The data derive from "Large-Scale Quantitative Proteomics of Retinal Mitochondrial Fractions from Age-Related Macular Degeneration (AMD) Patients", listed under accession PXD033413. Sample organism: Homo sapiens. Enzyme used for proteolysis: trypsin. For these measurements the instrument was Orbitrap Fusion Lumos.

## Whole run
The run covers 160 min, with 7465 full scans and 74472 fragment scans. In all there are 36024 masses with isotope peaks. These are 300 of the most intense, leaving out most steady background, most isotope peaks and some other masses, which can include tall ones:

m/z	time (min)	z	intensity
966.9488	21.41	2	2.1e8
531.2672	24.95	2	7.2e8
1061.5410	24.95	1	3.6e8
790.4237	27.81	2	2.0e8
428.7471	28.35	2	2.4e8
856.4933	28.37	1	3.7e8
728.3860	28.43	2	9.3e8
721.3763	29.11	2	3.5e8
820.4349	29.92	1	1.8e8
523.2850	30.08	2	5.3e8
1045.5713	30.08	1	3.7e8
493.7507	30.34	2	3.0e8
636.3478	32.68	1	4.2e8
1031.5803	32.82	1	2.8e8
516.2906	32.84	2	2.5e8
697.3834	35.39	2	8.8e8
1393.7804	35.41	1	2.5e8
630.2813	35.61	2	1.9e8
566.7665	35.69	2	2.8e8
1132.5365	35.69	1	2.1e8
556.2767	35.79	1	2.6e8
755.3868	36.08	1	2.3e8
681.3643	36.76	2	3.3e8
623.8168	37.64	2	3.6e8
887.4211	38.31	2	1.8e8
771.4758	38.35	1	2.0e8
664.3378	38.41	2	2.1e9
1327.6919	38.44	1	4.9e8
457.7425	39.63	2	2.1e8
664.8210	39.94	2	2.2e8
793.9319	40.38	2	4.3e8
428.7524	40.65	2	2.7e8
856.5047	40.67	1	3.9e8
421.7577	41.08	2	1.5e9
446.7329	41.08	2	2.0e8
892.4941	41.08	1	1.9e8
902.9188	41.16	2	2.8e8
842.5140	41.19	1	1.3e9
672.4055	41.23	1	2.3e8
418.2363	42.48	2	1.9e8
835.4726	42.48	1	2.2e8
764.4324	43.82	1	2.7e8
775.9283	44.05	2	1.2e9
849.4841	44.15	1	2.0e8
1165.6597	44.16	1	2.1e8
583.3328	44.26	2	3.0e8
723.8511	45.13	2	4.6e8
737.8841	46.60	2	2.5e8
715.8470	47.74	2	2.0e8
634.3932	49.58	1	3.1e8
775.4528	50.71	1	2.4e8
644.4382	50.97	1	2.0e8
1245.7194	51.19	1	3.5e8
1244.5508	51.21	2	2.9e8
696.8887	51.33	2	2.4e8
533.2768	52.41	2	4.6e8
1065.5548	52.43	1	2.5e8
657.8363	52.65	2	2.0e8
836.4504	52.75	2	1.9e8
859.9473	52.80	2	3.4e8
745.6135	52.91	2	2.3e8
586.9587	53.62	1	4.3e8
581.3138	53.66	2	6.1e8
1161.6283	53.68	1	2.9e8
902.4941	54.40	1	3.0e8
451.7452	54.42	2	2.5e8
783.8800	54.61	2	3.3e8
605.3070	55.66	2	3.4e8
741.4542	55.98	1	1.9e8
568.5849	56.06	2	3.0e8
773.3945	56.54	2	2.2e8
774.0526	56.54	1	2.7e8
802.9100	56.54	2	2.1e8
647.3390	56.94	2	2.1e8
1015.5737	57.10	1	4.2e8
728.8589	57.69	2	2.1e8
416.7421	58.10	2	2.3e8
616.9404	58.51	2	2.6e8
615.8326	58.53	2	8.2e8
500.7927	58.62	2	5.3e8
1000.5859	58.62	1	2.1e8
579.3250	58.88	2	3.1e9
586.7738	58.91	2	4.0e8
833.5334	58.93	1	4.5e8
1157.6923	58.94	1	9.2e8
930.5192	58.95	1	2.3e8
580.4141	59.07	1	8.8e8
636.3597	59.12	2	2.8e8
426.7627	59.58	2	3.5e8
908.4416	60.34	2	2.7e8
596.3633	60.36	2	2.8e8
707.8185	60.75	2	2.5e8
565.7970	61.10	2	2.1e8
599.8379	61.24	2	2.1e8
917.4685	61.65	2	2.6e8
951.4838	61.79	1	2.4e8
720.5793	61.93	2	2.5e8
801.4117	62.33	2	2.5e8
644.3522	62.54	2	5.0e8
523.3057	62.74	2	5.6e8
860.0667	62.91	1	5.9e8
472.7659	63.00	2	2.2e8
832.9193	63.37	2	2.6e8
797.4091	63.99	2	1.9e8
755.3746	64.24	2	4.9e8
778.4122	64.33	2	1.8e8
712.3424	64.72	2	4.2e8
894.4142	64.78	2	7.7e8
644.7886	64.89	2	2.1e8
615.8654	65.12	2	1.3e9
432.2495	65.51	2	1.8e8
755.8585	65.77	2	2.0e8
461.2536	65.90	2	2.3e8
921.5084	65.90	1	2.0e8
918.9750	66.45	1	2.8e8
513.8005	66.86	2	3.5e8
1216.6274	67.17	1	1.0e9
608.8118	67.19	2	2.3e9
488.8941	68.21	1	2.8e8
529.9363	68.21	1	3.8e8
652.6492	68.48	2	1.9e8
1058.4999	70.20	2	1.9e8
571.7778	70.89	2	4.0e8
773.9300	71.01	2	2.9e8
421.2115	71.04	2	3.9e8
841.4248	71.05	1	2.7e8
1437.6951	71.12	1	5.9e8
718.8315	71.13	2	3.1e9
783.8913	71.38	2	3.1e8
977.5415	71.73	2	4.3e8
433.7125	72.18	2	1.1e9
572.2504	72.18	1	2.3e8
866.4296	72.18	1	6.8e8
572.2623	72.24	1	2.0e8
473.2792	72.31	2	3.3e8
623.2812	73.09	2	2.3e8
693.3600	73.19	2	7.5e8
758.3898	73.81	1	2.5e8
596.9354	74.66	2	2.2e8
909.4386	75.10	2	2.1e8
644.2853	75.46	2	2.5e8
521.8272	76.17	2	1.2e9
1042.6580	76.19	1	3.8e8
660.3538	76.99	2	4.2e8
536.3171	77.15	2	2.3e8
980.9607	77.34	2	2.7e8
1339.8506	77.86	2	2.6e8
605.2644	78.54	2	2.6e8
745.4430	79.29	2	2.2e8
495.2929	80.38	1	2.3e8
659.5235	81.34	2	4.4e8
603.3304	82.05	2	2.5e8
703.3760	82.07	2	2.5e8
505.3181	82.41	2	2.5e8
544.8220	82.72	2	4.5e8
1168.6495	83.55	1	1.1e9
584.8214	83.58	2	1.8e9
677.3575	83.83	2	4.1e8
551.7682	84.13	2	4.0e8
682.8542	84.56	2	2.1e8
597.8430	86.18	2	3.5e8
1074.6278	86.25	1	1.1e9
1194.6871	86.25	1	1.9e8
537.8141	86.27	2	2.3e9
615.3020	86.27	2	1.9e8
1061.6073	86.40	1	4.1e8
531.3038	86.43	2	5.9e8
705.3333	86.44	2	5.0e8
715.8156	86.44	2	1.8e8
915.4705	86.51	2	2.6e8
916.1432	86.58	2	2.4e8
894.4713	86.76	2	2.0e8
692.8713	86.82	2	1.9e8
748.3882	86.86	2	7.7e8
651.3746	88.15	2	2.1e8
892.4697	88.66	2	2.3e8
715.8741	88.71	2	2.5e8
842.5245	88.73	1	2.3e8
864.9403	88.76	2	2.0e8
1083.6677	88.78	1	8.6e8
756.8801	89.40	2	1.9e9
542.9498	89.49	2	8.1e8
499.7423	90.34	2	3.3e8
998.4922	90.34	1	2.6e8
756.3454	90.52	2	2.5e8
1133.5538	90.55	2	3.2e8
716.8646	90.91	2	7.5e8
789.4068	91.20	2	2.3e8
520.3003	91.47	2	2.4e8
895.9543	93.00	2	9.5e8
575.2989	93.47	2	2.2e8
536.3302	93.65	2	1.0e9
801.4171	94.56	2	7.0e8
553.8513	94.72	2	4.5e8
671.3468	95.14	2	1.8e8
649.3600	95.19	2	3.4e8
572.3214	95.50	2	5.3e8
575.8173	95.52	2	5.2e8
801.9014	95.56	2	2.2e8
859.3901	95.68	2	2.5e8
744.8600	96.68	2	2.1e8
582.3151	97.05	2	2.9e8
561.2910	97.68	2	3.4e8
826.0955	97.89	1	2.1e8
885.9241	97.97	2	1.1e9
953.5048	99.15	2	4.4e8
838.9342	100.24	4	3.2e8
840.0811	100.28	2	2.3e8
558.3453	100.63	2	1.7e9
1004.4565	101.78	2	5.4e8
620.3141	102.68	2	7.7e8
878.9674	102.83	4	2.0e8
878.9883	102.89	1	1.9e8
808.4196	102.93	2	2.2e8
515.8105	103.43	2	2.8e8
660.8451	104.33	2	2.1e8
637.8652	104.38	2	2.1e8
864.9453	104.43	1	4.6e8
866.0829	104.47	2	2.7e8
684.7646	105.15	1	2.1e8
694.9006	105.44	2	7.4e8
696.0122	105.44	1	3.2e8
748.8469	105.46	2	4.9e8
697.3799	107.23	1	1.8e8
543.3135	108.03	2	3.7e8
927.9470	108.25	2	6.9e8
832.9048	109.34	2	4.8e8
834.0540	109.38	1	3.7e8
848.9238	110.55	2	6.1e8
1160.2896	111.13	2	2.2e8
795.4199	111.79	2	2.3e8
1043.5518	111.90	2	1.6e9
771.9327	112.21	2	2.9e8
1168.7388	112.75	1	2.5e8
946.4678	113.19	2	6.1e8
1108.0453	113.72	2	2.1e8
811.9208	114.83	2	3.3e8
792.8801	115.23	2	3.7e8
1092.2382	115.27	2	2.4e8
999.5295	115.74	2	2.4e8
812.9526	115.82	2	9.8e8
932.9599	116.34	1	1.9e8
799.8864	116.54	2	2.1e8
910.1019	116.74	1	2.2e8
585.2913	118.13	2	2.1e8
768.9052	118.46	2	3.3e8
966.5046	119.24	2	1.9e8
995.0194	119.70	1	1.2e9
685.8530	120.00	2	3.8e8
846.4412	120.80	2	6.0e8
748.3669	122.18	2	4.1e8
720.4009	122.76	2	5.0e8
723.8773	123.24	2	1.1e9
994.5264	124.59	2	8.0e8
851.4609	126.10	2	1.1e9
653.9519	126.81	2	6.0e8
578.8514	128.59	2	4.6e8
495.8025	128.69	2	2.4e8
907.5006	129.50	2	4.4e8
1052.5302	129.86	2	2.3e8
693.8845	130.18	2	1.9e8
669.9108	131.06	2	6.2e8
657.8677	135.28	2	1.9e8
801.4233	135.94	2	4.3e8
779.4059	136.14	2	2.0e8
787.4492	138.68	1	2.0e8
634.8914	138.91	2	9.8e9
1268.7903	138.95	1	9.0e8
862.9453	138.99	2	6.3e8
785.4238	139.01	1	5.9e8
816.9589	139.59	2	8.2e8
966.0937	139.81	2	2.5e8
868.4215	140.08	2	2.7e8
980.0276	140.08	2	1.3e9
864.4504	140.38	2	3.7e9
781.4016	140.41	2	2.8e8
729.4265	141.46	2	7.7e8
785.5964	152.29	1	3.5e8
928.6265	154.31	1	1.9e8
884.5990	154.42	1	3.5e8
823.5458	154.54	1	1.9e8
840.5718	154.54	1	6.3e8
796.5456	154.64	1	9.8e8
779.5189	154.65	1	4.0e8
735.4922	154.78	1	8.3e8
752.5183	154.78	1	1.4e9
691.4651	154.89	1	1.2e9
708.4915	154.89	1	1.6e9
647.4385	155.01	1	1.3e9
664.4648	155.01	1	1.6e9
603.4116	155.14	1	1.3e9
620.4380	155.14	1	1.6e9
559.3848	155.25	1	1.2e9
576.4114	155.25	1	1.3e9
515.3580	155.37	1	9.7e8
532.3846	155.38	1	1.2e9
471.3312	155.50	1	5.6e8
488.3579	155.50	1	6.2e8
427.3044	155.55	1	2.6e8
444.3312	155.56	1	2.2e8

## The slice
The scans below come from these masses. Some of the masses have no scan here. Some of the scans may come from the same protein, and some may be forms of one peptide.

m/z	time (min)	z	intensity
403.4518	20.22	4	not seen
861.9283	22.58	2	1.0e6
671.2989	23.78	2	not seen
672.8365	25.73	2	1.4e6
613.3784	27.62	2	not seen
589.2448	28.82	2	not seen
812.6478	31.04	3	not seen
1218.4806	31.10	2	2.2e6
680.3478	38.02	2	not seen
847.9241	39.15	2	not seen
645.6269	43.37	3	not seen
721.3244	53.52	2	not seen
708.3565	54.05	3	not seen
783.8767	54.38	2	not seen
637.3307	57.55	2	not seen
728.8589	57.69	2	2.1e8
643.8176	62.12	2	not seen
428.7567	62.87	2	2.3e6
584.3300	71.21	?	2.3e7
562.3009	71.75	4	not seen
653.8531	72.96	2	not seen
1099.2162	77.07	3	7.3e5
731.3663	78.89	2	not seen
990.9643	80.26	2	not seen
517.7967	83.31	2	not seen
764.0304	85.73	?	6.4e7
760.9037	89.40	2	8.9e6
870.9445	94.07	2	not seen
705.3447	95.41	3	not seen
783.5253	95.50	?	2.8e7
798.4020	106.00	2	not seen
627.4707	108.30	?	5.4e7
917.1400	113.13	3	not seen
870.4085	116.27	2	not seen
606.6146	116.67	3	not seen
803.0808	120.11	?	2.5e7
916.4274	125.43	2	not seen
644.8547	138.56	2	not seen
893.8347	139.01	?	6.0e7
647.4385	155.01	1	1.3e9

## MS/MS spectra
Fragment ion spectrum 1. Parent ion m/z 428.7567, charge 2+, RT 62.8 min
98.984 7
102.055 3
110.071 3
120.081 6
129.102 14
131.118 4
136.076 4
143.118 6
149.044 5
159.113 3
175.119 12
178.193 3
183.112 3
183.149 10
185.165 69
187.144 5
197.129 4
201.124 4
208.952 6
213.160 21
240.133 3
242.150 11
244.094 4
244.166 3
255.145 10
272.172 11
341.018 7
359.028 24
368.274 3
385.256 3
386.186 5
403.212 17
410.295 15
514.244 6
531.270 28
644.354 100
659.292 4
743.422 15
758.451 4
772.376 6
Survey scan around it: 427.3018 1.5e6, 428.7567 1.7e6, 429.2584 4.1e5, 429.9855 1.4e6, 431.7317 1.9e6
Candidate sequences:
1. LVLQMPR (0.99)
Protein: Elongator complex protein 1 (ELP1, O95163)
Annotation: 644.354 y5, 185.165 a2, 531.270 y4, 213.160 b2, 403.212 y3, 743.422 y6, 175.119 y1, 272.172 y2, 242.150 internal LQ, 255.145 y2-NH3, 514.244 y4-NH3, 386.186 y3-NH3

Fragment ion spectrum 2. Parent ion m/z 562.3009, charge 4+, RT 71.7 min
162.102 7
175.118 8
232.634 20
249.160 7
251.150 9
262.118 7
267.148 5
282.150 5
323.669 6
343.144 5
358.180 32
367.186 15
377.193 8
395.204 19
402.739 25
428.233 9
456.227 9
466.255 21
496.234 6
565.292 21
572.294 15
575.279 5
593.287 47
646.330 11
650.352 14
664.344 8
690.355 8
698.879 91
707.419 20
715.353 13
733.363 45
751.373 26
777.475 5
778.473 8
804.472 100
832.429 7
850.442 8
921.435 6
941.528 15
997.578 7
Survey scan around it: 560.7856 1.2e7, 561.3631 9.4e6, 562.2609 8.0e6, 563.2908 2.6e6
Candidate sequences:
1. HLGSPATSVPGMGLHPPGPPLAR (0.99)
Protein: Endoplasmic reticulum junction formation protein lunapark (LNPK, Q9C0E8)
Annotation: 804.472 y8, 698.879 y14^2+, 593.287 internal PGMGLH, 733.363 b8-H2O, 751.373 b8, 402.739 y8^2+, 466.255 y14^3+, 565.292 b18^3+, 707.419 y7, 395.204 b4, 367.186 b8-H2O^2+, 941.528 y9, 650.352 y13^2+, 646.330 b7-H2O, 251.150 b2, 456.227 internal PGMGL, 377.193 b4-H2O, 175.118 y1, 664.344 b7, 850.442 b9, 832.429 b9-H2O, 323.669 b7-H2O^2+, 282.150 b6^2+, 343.144 internal PGMG

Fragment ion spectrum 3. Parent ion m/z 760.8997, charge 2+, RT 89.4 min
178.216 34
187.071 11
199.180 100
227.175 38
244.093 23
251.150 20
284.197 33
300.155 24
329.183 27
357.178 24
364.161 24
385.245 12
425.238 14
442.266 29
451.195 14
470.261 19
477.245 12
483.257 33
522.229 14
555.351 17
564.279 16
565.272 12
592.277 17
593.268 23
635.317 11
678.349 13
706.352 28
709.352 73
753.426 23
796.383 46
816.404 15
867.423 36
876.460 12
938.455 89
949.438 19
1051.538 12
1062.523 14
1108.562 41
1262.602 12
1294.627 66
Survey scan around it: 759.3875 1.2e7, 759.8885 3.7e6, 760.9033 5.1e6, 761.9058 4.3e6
Candidate sequences:
1. ILGEGIAASPEHIDV (0.99)
Protein: Peroxisomal bifunctional enzyme (EHHADH, Q08426)
Annotation: 199.180 a2, 938.455 y9, 709.352 y6, 1294.627 y13, 796.383 y7, 1108.562 y11, 227.175 b2, 867.423 y8, 483.257 y4, 284.197 b3, 442.266 a5, 364.161 internal PEH, 300.155 internal LGE, 357.178 internal LGEG, 244.093 internal GEG, 251.150 internal HI, 470.261 b5, 451.195 internal SPEH, 1051.538 y10, 477.245 internal PEHI, 187.071 internal GE

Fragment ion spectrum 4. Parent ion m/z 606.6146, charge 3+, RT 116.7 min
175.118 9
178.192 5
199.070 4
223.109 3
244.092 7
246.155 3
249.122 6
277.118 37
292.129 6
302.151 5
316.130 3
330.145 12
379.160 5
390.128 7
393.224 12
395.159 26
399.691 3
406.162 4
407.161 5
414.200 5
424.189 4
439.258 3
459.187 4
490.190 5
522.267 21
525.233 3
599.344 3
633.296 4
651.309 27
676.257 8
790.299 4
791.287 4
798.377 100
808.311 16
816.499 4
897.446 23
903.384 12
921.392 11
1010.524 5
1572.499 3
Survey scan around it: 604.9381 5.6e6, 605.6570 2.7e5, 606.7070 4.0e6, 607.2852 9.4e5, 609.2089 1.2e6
Candidate sequences:
1. ESYQDANLVFEEFAR (0.99)
Protein: S-arrestin (SAG, P10523)
Annotation: 798.377 y6, 277.118 internal FE, 651.309 y5, 897.446 y7, 522.267 y4, 808.311 b7, 903.384 b8-H2O, 393.224 y3, 921.392 b8, 175.118 y1, 676.257 b6-H2O, 244.092 internal QD, 292.129 internal YQ, 249.122 internal FE-CO, 490.190 b4-H2O, 379.160 internal SYQ, 414.200 internal DANL, 1010.524 y8, 633.296 y5-H2O, 406.162 internal FEE, 199.070 b2-H2O, 791.287 b7-NH3, 790.299 b7-H2O, 246.155 y2, 399.691 y6^2+

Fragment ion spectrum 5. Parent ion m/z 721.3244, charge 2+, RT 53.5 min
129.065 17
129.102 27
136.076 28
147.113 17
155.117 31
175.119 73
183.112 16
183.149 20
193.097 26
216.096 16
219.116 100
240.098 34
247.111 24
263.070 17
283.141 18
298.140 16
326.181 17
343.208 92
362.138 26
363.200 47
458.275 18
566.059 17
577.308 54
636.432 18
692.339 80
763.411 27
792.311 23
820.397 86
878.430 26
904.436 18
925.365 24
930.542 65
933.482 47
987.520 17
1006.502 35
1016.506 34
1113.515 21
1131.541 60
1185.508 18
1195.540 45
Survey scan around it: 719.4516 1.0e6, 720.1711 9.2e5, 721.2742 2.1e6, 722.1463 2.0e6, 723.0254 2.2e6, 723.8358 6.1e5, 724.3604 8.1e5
Candidate sequences:
1. M(+15.99)VDM(+15.99)LQDSFPAR (0.99)
Protein: Retinaldehyde-binding protein 1 (RLBP1, P12271)
Annotation: 219.116 a2, 343.208 y3, 820.397 y7, 692.339 y6, 175.119 y1, 1131.541 y10-CH4SO, 577.308 y5, 933.482 y8, 1195.540 y10, 362.138 b3, 247.111 b2, 263.070 internal DM(+15.99), 326.181 y3-NH3, 298.140 b3-CH4SO, 183.112 b2-CH4SO

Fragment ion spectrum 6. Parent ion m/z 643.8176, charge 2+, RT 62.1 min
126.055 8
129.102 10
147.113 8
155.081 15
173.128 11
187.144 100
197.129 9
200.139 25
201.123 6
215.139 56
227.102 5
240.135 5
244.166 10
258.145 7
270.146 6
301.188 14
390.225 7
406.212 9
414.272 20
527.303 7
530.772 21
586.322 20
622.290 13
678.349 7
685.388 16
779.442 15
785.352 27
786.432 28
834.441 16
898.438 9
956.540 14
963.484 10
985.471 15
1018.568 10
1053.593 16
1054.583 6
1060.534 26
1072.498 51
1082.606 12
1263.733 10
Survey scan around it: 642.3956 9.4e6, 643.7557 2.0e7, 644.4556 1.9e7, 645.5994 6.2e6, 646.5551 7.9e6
Candidate sequences:
1. TLSSLYSEMQK (0.99)
Protein: Osteopetrosis-associated transmembrane protein 1 (OSTM1, Q86WC4)
Annotation: 187.144 a2, 215.139 b2, 1072.498 y9, 785.352 y6, 985.471 y8, 622.290 y5, 173.128 internal LS-CO, 129.102 y1-H2O, 197.129 b2-H2O, 406.212 y3, 898.438 y7, 147.113 y1, 258.145 y2-NH3, 201.123 internal LS
Probable second peptide in the scan: EIGTHKPLPGITVGDIGPK [z=3] - 244.166 y2, 301.188 y3, 414.272 y4, 586.322 y6, 685.388 y7, 786.432 y8, 956.540 y10, 1053.593 y11, 1263.733 y13

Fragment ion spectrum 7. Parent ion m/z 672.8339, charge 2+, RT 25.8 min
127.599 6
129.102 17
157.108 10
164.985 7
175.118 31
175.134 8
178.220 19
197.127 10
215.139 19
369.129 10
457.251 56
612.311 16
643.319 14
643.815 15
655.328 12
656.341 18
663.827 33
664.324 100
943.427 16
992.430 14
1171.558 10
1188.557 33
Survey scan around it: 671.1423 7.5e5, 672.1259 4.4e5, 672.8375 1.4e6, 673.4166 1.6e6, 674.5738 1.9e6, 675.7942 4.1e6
Candidate sequences:
1. RPVC(+57.02)AAC(+57.02)AGLGGR (0.90)
Protein: B box and SPRY domain-containing protein (BSPRY, Q5W0U4)
Annotation: 664.324 prec-NH3^2+, 1188.557 y12, 663.827 prec-H2O^2+, 175.118 y1, 943.427 b9, 992.430 y10, 655.328 b6, 197.127 internal PV, 157.108 y1-H2O

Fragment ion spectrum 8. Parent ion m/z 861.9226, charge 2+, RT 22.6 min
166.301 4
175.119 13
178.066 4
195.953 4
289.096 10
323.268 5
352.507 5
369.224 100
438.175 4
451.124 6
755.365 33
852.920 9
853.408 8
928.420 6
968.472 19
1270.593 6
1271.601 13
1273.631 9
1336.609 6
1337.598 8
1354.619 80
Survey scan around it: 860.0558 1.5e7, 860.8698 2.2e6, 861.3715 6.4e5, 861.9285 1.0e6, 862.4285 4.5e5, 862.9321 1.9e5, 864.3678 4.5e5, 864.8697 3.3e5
Candidate sequences:
1. RPKEEDPATGTGDPPR (0.60)
Protein: Ubiquitin carboxyl-terminal hydrolase 5 (USP5, P45974), if the peptide is right
Annotation: 369.224 y3, 1354.619 b13, 755.365 b6, 968.472 y10, 175.119 y1, 852.920 prec-H2O^2+, 1337.598 b13-NH3, 853.408 prec-NH3^2+, 1336.609 b13-H2O

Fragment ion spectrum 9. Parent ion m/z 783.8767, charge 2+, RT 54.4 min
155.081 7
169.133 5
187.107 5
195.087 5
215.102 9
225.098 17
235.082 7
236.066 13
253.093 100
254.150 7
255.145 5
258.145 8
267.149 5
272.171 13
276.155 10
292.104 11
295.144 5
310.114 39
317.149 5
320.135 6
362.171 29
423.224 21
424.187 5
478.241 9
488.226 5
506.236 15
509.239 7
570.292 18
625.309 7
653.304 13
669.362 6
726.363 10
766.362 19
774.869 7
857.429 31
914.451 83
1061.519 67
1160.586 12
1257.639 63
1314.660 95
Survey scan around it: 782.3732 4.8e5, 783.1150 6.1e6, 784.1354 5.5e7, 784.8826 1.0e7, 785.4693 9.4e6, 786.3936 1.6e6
Candidate sequences:
1. DHGPVFGPC(+57.02)SQLPR (0.99)
Protein: Retinaldehyde-binding protein 1 (RLBP1, P12271)
Annotation: 253.093 b2, 1314.660 y12, 914.451 y8, 1061.519 y9, 1257.639 y11, 310.114 b3, 857.429 y7, 225.098 a2, 506.236 b5, 272.171 y2, 653.304 b6, 1160.586 y10, 292.104 b3-H2O, 726.363 y13^2+, 478.241 a5, 235.082 b2-H2O, 625.309 a6, 155.081 internal GP, 254.150 internal GPV, 774.869 prec-H2O^2+, 255.145 y2-NH3, 195.087 internal HG, 488.226 b5-H2O

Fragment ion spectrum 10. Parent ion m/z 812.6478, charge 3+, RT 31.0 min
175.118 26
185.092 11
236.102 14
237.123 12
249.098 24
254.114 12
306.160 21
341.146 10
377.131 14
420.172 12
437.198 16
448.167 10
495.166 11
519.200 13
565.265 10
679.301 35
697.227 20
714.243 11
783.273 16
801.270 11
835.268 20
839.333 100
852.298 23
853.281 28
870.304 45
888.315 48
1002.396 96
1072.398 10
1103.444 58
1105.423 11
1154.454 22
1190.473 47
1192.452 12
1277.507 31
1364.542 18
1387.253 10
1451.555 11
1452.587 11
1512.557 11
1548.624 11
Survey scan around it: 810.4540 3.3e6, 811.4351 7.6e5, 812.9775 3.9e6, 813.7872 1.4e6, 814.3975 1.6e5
Candidate sequences:
1. QHMDSDSSPSSSSTYC(+57.02)NQMMR (0.99)
Protein: Ribonuclease pancreatic (RNASE1, P07998)
Annotation: 839.333 y6, 1002.396 y7, 1103.444 y8, 888.315 b8, 1190.473 y9, 870.304 b8-H2O, 679.301 y5, 1277.507 y10, 175.118 y1, 249.098 b2-NH3, 306.160 y2, 697.227 b6-NH3, 1364.542 y11, 437.198 y3, 783.273 b7-H2O, 377.131 internal SDSS, 420.172 y6^2+, 1548.624 y13, 714.243 b6, 185.092 internal SP, 1451.555 y12, 495.166 b4-NH3, 1072.398 b10, 565.265 y4

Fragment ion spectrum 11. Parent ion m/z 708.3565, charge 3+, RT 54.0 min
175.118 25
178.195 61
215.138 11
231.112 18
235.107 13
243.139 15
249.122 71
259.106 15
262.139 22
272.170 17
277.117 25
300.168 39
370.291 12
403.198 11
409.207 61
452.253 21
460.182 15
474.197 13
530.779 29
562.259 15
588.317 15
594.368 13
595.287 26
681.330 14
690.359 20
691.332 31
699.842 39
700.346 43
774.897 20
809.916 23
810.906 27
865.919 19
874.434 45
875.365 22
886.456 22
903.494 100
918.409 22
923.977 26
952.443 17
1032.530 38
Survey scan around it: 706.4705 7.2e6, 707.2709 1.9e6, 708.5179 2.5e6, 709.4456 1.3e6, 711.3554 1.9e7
Candidate sequences:
1. EFVEAC(+57.02)LNKEPSFRPTAK (0.90)
Protein: Serine/threonine-protein kinase 24 (STK24, Q9Y6E0)
Annotation: 903.494 y8, 249.122 a2, 874.434 y15^2+, 1032.530 y9, 923.977 y16^2+, 277.117 b2, 809.916 y14^2+, 886.456 y8-NH3, 452.253 y8^2+, 865.919 y15-NH3^2+, 259.106 b2-H2O, 460.182 internal VEAC(+57.02), 474.197 internal EAC(+57.02)L

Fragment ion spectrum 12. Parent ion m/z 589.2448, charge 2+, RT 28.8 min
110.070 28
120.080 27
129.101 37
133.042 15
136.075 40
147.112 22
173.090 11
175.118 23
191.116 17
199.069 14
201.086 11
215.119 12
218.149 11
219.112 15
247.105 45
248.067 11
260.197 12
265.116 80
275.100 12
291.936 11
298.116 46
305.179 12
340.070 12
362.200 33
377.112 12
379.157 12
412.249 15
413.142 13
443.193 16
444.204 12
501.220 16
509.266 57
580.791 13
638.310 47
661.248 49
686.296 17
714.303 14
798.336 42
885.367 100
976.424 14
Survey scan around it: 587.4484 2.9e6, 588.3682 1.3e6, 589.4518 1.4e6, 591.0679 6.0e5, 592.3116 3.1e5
Candidate sequences:
1. EYSC(+57.02)EFGSAK (0.99)
Protein: Isoform B of Solute carrier family 25 member 3 (SLC25A3, Q00325-2)
Annotation: 885.367 y8, 265.116 a2, 509.266 y5, 638.310 y6, 798.336 y7, 136.075 imm(Y), 129.101 y1-H2O, 362.200 y4, 120.080 imm(F), 147.112 y1, 443.193 y8^2+, 133.042 imm(C(cam)), 275.100 b2-H2O, 305.179 y3, 248.067 internal SC(+57.02), 218.149 y2

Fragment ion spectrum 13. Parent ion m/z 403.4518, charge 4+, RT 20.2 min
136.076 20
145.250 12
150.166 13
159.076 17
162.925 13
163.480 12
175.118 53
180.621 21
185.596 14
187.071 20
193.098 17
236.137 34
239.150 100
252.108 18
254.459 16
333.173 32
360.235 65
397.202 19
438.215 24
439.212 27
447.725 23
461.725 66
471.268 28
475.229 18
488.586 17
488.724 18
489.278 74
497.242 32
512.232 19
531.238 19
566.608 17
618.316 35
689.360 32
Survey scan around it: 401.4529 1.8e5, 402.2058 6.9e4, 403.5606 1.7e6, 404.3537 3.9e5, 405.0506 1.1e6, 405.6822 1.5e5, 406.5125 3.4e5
Candidate sequences:
1. HNLK(+57.02)DAGEAEEGKR (0.60)
2. H(+57.02)NLKDAGEAEEGKR (0.10)
The fragments leave the site open.
Protein: S-arrestin (SAG, P10523), if the peptide is right
Annotation, taking the likeliest candidate: 489.278 y4, 461.725 b8^2+, 360.235 y3, 175.118 y1, 618.316 y5, 236.137 y4-H2O^2+, 497.242 b9^2+, 333.173 b5^2+, 689.360 y6, 471.268 y4-H2O, 438.215 y8^2+, 180.621 y3^2+, 187.071 internal DA, 397.202 b7^2+, 531.238 y10^2+, 252.108 b2, 488.724 b9-NH3^2+, 159.076 internal DA-CO

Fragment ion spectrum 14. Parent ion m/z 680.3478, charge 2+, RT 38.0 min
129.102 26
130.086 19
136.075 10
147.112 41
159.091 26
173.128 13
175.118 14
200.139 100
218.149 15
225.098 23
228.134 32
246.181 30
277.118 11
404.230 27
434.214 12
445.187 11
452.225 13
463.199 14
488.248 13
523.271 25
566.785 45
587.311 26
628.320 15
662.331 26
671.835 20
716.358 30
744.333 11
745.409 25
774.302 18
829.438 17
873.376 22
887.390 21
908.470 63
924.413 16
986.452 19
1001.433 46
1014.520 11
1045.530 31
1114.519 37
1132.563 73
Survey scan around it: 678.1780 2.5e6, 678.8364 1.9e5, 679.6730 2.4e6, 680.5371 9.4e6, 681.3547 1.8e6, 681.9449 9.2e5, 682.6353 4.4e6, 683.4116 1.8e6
Candidate sequences:
1. NISHYEEQLVK (0.99)
Protein: cAMP-dependent protein kinase type II-alpha regulatory subunit (PRKAR2A, P13861)
Annotation: 200.139 a2, 1132.563 y9, 908.470 y7, 1001.433 b8, 566.785 y9^2+, 147.112 y1, 1114.519 b9, 228.134 b2, 1045.530 y8, 246.181 y2, 129.102 y1-H2O, 745.409 y6, 523.271 y8^2+, 225.098 internal SH, 873.376 b7, 671.835 prec-NH3^2+, 130.086 y1-NH3, 452.225 b4, 434.214 b4-H2O, 744.333 b6, 136.075 imm(Y)

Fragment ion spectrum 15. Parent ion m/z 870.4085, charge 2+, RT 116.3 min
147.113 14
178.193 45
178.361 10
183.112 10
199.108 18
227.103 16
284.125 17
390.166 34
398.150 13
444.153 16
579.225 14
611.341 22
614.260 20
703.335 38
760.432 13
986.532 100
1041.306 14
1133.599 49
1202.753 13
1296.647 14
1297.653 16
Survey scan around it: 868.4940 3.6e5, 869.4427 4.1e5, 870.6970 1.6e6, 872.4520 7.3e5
Candidate sequences:
1. C(+57.02)GPEYFPEC(+57.02)LNLIK (0.90)
Protein: Elongator complex protein 1 (ELP1, O95163)
Annotation: 986.532 y8, 1133.599 y9, 390.166 internal PEY, 614.260 internal PEC(+57.02)LN, 199.108 internal PE-CO, 284.125 internal GPE, 444.153 b4, 227.103 internal PE, 1297.653 y10 isotope, 147.113 y1, 1296.647 y10, 760.432 y6

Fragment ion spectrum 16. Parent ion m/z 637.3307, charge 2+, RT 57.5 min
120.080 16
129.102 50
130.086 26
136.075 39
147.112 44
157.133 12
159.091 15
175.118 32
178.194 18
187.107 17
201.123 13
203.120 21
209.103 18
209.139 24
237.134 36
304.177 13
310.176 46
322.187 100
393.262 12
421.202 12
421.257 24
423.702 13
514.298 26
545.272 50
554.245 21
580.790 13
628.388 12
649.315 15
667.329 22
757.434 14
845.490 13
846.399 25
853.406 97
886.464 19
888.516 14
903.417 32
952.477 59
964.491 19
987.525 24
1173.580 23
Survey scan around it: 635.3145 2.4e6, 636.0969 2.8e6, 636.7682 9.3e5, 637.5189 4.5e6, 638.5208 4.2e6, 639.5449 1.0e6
Candidate sequences:
1. LAHVWLDEYK (0.99)
Protein: Polypeptide N-acetylgalactosaminyltransferase 11 (GALNT11, Q8NCW6)
Annotation: 322.187 b3, 853.406 y6, 952.477 y7, 545.272 y8^2+, 129.102 y1-H2O, 310.176 y2, 147.112 y1, 136.075 imm(Y), 237.134 internal HV, 130.086 y1-NH3, 209.139 internal HV-CO, 421.257 b4, 667.329 y5, 554.245 y4, 964.491 b8, 209.103 internal AH, 159.091 imm(W), 649.315 y5-H2O, 580.790 y9^2+, 393.262 a4, 157.133 a2

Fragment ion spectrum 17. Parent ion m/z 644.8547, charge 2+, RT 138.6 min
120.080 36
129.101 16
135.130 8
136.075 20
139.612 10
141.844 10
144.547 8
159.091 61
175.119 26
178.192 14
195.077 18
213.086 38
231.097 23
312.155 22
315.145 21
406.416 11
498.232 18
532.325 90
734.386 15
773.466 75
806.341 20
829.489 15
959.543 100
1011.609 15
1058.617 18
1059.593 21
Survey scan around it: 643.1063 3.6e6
Candidate sequences: no confident match

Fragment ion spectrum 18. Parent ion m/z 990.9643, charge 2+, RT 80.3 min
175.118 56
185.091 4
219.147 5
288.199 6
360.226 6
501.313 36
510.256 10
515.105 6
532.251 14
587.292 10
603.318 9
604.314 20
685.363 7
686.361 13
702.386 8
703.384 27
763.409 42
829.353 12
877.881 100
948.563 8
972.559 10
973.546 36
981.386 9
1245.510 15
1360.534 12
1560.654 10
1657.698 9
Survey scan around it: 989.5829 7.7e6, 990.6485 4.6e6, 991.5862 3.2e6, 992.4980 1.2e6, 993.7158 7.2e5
Candidate sequences:
1. LLPPSLDTYSEC(+57.02)SEVDR (0.90)
Protein: Protocadherin-18 (PCDH18, Q9HCL0)
Annotation: 877.881 y15^2+, 175.118 y1, 1245.510 y10, 829.353 y14^2+, 1360.534 y11, 510.256 internal PPSLD, 1560.654 y13, 1657.698 y14, 981.386 y8, 185.091 internal PS

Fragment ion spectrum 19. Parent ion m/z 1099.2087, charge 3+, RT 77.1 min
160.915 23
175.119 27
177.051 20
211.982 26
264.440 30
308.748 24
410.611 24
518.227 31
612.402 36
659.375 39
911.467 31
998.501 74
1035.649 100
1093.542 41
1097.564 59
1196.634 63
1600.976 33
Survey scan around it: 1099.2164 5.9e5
Candidate sequences:
1. IGTDMLELDC(+57.02)HITKDEQVVVSHDENLKR isolated at M+1 (0.90)
Protein: Lysophospholipase D GDPD1 (GDPD1, Q8N9F7)
Annotation: 998.501 y8, 1196.634 y10, 1097.564 y9, 659.375 y5, 518.227 b5, 911.467 y7, 175.119 y1

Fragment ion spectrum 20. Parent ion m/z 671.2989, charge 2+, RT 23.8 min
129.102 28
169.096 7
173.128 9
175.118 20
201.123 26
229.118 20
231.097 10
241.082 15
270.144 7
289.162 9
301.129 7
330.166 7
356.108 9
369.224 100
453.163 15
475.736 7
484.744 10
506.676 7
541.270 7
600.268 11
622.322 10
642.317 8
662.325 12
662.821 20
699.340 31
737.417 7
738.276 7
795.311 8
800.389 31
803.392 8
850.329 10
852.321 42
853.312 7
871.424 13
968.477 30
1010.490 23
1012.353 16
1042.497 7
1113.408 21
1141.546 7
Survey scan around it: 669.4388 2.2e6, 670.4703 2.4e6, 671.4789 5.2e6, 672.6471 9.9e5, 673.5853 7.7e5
Candidate sequences:
1. EEDPATGTGDPPR (0.99)
Protein: Ubiquitin carboxyl-terminal hydrolase 5 (USP5, P45974)
Annotation: 369.224 y3, 699.340 y7, 800.389 y8, 968.477 y10, 175.118 y1, 453.163 b4-H2O, 241.082 b2-H2O, 871.424 y9, 231.097 a2, 484.744 y10^2+, 356.108 b3-H2O, 642.317 y6, 270.144 internal PAT, 475.736 y10-H2O^2+, 169.096 internal PA, 541.270 y5

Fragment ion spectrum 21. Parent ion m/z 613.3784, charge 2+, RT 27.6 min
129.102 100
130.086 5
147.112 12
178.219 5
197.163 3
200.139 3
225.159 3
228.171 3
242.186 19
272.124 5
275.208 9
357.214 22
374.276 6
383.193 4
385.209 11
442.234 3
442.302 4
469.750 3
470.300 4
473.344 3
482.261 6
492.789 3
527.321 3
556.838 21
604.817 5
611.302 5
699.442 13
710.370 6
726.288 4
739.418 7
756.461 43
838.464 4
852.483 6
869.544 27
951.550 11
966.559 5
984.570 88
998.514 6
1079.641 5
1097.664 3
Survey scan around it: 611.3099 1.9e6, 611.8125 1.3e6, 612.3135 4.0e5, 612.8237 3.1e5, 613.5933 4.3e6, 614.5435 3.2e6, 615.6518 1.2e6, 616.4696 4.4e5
Candidate sequences:
1. LKDIGPEVVKK (0.99)
Protein: Peroxisomal multifunctional enzyme type 2 (HSD17B4, P51659)
Annotation: 129.102 y1-H2O, 984.570 y9, 756.461 y7, 869.544 y8, 357.214 b3, 556.838 y10^2+, 242.186 b2, 699.442 y6, 147.112 y1, 951.550 b9, 275.208 y2, 852.483 b8, 374.276 y3, 1079.641 b10, 966.559 y9-H2O, 130.086 y1-NH3, 383.193 internal DIGP, 470.300 b4, 442.302 a4, 527.321 b5, 225.159 b2-NH3, 228.171 internal VK, 492.789 y9^2+, 473.344 y4

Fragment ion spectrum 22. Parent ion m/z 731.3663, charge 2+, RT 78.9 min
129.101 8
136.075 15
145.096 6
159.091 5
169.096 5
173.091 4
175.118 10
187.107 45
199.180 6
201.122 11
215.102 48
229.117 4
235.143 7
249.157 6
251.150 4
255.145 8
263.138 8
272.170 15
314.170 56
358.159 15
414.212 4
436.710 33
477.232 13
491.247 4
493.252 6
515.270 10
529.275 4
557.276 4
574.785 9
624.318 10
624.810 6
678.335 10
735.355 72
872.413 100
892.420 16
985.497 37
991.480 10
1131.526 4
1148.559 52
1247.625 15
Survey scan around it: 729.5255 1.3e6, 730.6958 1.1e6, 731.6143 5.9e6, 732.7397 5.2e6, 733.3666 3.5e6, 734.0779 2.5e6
Candidate sequences:
1. DVVYLHGYGWPR (0.99)
Protein: Peroxisomal bifunctional enzyme (EHHADH, Q08426)
Annotation: 872.413 y7, 735.355 y6, 314.170 b3, 1148.559 y9, 215.102 b2, 187.107 a2, 985.497 y8, 436.710 y7^2+, 1247.625 y10, 136.075 imm(Y), 272.170 y2, 477.232 b4, 678.335 y5, 624.318 y10^2+, 515.270 y4, 175.118 y1, 574.785 y9^2+, 263.138 internal VY, 255.145 y2-NH3, 235.143 internal VY-CO, 493.252 y8^2+, 159.091 imm(W), 251.150 internal LH, 414.212 internal YLH, 1131.526 y9-NH3

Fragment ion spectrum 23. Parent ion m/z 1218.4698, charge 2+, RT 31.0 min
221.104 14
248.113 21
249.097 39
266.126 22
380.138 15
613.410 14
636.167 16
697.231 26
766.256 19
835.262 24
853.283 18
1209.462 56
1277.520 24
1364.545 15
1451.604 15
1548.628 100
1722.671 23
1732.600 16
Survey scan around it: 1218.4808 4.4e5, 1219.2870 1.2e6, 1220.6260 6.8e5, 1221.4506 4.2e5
Same neutral mass as scan 10, in a different charge state and at about the same time. The peaks in common include that scan's y10, y11 and y13.
Candidate sequences:
1. QHMDSDSSPSSSSTYC(+57.02)NQMMR (0.90)
Protein: Ribonuclease pancreatic (RNASE1, P07998)
Annotation: 1548.628 y13, 1209.462 prec-H2O^2+, 249.097 b2-NH3, 697.231 b6-NH3, 1277.520 y10, 266.126 b2, 248.113 b2-H2O, 380.138 b3-NH3, 1364.545 y11

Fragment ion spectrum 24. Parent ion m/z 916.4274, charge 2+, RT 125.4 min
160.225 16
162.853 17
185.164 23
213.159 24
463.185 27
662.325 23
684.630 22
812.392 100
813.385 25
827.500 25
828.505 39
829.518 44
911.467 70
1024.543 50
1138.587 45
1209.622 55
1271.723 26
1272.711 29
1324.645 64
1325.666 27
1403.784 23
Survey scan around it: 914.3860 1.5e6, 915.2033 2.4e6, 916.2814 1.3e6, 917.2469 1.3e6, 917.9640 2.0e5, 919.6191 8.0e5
Candidate sequences:
1. ESYQDANLVFE(+14.02)EFAR (0.15)
2. ESYQDANLVFEE(+14.02)FAR (0.15)
3. ESYQDANLVFEEFAR(+14.02) (0.05)
The fragments leave the site open.
Protein: S-arrestin (SAG, P10523), if the peptide is right
Annotation, taking the likeliest candidate: 812.392 y6, 911.467 y7, 1324.645 y11, 1209.622 y10, 1024.543 y8, 1138.587 y9, 213.159 internal LV, 185.164 internal LV-CO

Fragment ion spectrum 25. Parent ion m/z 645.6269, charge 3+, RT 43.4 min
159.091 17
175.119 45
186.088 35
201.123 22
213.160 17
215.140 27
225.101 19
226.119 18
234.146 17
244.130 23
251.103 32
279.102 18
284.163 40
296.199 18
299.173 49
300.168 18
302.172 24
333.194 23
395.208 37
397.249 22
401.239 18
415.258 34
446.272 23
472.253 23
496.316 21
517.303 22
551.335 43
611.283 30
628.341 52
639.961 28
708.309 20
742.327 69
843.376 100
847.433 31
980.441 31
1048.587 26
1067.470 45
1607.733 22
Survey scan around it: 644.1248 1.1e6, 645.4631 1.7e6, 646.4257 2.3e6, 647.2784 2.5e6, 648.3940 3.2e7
Candidate sequences:
1. KDYINAYSHTMSEYGR (0.99)
Protein: Syntaxin-18 (STX18, Q9P2W9)
Annotation: 843.376 y7, 742.327 y6, 299.173 internal INA, 1067.470 y9, 175.119 y1, 395.208 y3, 980.441 y8, 611.283 y5, 639.961 prec-NH3^3+, 244.130 b2, 708.309 y12^2+, 226.119 b2-H2O

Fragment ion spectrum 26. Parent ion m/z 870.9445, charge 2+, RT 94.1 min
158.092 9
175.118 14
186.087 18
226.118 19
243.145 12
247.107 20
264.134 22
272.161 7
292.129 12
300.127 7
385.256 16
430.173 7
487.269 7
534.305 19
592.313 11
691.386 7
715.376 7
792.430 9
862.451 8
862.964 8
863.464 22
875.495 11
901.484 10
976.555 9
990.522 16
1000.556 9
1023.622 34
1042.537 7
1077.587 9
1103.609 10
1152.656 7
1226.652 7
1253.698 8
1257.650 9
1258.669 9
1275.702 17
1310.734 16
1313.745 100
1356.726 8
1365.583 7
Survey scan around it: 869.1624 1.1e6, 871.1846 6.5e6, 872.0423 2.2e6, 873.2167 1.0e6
Candidate sequences:
1. QYSSPTTIATVMNLSK (0.99)
Protein: Peroxisomal bifunctional enzyme (EHHADH, Q08426)
Annotation: 264.134 a2, 863.464 y8, 1275.702 y12, 292.129 b2, 592.313 y5, 976.555 y9, 1077.587 y10, 1258.669 y12-NH3, 792.430 y7, 272.161 internal ATV, 691.386 y6

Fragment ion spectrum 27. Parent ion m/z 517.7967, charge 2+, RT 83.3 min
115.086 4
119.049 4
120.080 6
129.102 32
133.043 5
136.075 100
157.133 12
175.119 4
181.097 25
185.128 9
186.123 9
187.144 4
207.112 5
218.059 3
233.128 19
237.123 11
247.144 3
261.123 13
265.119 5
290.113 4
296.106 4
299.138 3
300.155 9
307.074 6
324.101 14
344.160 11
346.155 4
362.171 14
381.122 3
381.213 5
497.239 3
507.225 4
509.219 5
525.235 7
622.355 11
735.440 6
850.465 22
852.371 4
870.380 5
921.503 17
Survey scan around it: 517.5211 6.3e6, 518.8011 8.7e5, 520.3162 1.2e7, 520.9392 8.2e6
Candidate sequences:
1. IADLGLASFK (0.99)
Protein: Receptor-interacting serine/threonine-protein kinase 1 (RIPK1, Q13546)
Annotation: 129.102 y1-H2O, 850.465 y8, 921.503 y9, 157.133 a2, 622.355 y6, 185.128 b2, 300.155 b3, 120.080 imm(F), 735.440 y7, 381.213 y3

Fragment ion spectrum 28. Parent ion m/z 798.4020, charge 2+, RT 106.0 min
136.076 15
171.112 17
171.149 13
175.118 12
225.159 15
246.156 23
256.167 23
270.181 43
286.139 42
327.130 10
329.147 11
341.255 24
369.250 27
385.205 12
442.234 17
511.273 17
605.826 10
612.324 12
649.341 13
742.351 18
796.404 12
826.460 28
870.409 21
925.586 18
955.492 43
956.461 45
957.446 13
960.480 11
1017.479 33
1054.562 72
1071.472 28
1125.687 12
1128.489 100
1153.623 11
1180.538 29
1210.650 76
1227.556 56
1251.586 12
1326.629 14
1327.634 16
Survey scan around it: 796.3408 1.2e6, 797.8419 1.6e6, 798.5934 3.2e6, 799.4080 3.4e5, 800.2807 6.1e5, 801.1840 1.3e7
Candidate sequences:
1. IGVVVGN(+0.98)C(+57.02)FGFVGNR (0.98)
Protein: Peroxisomal bifunctional enzyme (EHHADH, Q08426)
Annotation: 1128.489 y10, 1227.556 y11, 270.181 b3, 1071.472 y9, 369.250 b4, 341.255 a4, 256.167 internal GVV, 171.112 b2, 1327.634 y12 isotope, 1326.629 y12, 649.341 y6, 796.404 y7, 175.118 y1

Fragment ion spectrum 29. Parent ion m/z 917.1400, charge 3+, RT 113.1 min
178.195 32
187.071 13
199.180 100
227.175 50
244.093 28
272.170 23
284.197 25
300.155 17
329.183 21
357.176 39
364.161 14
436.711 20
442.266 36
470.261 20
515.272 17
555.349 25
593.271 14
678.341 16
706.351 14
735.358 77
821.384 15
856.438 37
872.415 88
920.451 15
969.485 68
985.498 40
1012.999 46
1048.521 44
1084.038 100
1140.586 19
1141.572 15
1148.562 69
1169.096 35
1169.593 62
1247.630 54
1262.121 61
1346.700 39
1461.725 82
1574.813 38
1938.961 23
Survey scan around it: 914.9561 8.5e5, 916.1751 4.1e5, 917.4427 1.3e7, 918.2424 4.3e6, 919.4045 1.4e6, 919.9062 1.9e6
Compared with scan 3, this peptide measures about 1228.61 Da heavier. Shared peaks include that scan's b2, b3 and b5.
Candidate sequences:
1. ILGEGIAASPEHIDVVYLHGYGWPR (0.99)
Protein: Peroxisomal bifunctional enzyme (EHHADH, Q08426)
Annotation: 199.180 a2, 1084.038 y19^2+, 872.415 y7, 1461.725 y12, 735.358 y6, 1148.562 y9, 969.485 y16^2+, 1169.593 y21^2+ isotope, 1262.121 y23^2+, 1247.630 y10, 227.175 b2, 1012.999 y17^2+, 1048.521 y18^2+, 985.498 y8, 357.176 internal LGEG, 1346.700 y11, 1574.813 y13, 856.438 y14^2+, 442.266 a5, 1169.096 y21^2+, 244.093 internal GEG, 284.197 b3, 272.170 y2, 436.711 y7^2+, 470.261 b5, 1140.586 y20^2+, 515.272 y4, 300.155 internal LGE, 678.341 y5, 364.161 internal PEH, 187.071 internal GE

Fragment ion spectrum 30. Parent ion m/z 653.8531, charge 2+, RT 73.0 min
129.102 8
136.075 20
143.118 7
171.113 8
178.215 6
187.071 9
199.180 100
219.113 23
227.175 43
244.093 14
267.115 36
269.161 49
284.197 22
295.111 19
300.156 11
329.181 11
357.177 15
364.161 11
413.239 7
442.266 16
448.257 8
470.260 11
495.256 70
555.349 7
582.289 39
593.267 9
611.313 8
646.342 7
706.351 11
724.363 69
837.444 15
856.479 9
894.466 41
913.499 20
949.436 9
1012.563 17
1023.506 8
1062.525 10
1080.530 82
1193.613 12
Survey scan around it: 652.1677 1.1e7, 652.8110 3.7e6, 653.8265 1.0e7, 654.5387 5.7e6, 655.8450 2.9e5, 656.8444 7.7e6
Against scan 3, this peptide measures about 214.09 Da lighter. Recurring here: scan 3's b2, b3 and b5. Shifted by that mass: that scan's y4 to 269.161 (y2 here), y6 to 495.256 (y4 here), y7 to 582.289 (y5 here), y9 to 724.363 (y7 here), y10 to 837.444 (y8 here).
Candidate sequences:
1. ILGEGIAASPEHI (0.99)
Protein: Peroxisomal bifunctional enzyme (EHHADH, Q08426)
Annotation: 199.180 a2, 1080.530 y11, 495.256 y4, 724.363 y7, 269.161 y2, 227.175 b2, 894.466 y9, 582.289 y5, 284.197 b3, 442.266 a5, 837.444 y8, 357.177 internal LGEG, 244.093 internal GEG, 1193.613 y12, 706.351 y7-H2O, 364.161 internal PEH, 470.260 b5, 300.156 internal LGE, 1062.525 y11-H2O, 187.071 internal GE, 1023.506 y10, 171.113 internal LG, 143.118 internal LG-CO, 413.239 b4

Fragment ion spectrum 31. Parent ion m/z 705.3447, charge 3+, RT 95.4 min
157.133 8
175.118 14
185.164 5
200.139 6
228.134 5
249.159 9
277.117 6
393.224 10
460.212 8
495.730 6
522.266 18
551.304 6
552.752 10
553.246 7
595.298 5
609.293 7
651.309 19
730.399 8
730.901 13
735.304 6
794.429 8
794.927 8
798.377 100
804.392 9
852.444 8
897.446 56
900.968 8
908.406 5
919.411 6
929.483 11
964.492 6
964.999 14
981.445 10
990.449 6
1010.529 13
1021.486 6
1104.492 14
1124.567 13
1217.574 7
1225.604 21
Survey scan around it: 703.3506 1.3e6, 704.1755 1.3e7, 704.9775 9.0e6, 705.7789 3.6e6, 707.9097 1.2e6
Relative to scan 4, this peptide measures about 296.19 Da heavier. Recurring here: that scan's y1, y3, y4, y5, y6, y7 and y8. Shifted by that mass: that scan's b7 to 1104.492 (b10 here), b8 to 1217.574 (b11 here).
Candidate sequences:
1. PAKESYQDANLVFEEFAR (0.99)
Protein: S-arrestin (SAG, P10523)
Annotation: 798.377 y6, 897.446 y7, 651.309 y5, 522.266 y4, 1104.492 b10, 175.118 y1, 1124.567 y9, 1010.529 y8, 393.224 y3, 552.752 b10^2+, 804.392 b7, 460.212 b8^2+, 609.293 b11^2+, 1217.574 b11, 919.411 b8, 277.117 internal FE, 200.139 internal AK, 990.449 b9, 495.730 b9^2+, 228.134 internal NL

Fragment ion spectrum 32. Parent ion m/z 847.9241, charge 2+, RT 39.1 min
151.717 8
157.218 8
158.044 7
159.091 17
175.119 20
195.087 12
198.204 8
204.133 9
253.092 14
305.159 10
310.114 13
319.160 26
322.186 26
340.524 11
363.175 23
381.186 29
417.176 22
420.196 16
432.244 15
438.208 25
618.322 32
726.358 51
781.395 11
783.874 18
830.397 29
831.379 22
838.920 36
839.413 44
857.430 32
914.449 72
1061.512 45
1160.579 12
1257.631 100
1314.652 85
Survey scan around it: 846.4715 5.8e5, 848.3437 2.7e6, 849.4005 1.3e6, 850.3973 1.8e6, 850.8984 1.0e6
Compared with scan 9, this peptide measures about 128.09 Da heavier. Recurring here: that scan's y7, y8, y9, y10, y11, y12 and y13^2+. Moved by the same mass: that scan's b2 to 381.186 (b3 here), b3 to 438.208 (b4 here), b6 to 781.395 (b7 here).
Candidate sequences:
1. KDHGPVFGPC(+57.02)SQLPR (0.99)
Protein: Retinaldehyde-binding protein 1 (RLBP1, P12271)
Annotation: 1257.631 y11, 1314.652 y12, 914.449 y8, 726.358 y13^2+, 1061.512 y9, 839.413 prec-NH3^2+, 838.920 prec-H2O^2+, 857.430 y7, 381.186 b3, 438.208 b4, 363.175 b3-H2O, 175.119 y1, 783.874 y14^2+, 420.196 b4-H2O, 253.092 internal DH, 310.114 internal DHG, 1160.579 y10, 195.087 internal HG, 781.395 b7

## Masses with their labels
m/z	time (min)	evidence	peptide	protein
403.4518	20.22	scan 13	HNLK(+57.02)DAGEAEEGKR (uncertain)	SAG, if the peptide is right
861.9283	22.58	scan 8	RPKEEDPATGTGDPPR (uncertain)	USP5, if the peptide is right
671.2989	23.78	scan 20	EEDPATGTGDPPR	USP5
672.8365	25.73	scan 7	RPVC(+57.02)AAC(+57.02)AGLGGR	BSPRY
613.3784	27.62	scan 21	LKDIGPEVVKK	HSD17B4
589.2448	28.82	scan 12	EYSC(+57.02)EFGSAK	SLC25A3
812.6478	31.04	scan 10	QHMDSDSSPSSSSTYC(+57.02)NQMMR	RNASE1
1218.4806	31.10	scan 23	QHMDSDSSPSSSSTYC(+57.02)NQMMR	RNASE1
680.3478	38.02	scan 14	NISHYEEQLVK	PRKAR2A
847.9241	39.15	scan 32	KDHGPVFGPC(+57.02)SQLPR	RLBP1
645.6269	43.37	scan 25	KDYINAYSHTMSEYGR	STX18
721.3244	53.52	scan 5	M(+15.99)VDM(+15.99)LQDSFPAR	RLBP1
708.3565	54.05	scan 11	EFVEAC(+57.02)LNKEPSFRPTAK	STK24
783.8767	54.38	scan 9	DHGPVFGPC(+57.02)SQLPR	RLBP1
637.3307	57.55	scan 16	LAHVWLDEYK	GALNT11
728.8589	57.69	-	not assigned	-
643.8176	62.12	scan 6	TLSSLYSEMQK	OSTM1
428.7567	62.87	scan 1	LVLQMPR	ELP1
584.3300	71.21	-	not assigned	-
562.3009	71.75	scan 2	HLGSPATSVPGMGLHPPGPPLAR	LNPK
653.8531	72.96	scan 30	ILGEGIAASPEHI	EHHADH
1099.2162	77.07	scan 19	IGTDMLELDC(+57.02)HITKDEQVVVSHDENLKR isolated at M+1	GDPD1
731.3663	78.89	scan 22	DVVYLHGYGWPR	EHHADH
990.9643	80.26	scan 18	LLPPSLDTYSEC(+57.02)SEVDR	PCDH18
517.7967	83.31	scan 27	IADLGLASFK	RIPK1
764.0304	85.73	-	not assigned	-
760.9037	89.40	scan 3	ILGEGIAASPEHIDV	EHHADH
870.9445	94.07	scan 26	QYSSPTTIATVMNLSK	EHHADH
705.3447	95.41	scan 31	PAKESYQDANLVFEEFAR	SAG
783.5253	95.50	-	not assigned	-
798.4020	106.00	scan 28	IGVVVGN(+0.98)C(+57.02)FGFVGNR	EHHADH
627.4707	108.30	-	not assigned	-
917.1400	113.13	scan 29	ILGEGIAASPEHIDVVYLHGYGWPR	EHHADH
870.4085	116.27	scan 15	C(+57.02)GPEYFPEC(+57.02)LNLIK	ELP1
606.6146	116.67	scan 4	ESYQDANLVFEEFAR	SAG
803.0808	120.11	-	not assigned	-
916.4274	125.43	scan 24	ESYQDANLVFE(+14.02)EFAR (only a guess)	SAG, if the peptide is right
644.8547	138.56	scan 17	not assigned	-
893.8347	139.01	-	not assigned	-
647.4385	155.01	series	likely an ethoxylated polymer, one of a series with steps of C2H4O	-

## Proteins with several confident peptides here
- Scans 1 and 15: 2 peptides of Elongator complex protein 1 (ELP1, O95163). These scans cover residues 707-713 and 953-966 of its 1332 residues.
- Scans 3, 22, 26, 28, 29 and 30: 6 peptides of Peroxisomal bifunctional enzyme (EHHADH, Q08426). These scans cover residues 449-464, 469-483 and 634-658 of its 723 residues.
- Scans 4 and 31: 2 peptides of S-arrestin (SAG, P10523). These scans cover residues 367-384 of its 405 residues. Scans 13 and 24 may belong here too.
- Scans 5, 9 and 32: 3 peptides of Retinaldehyde-binding protein 1 (RLBP1, P12271). These scans cover residues 28-42 and 223-234 of its 317 residues.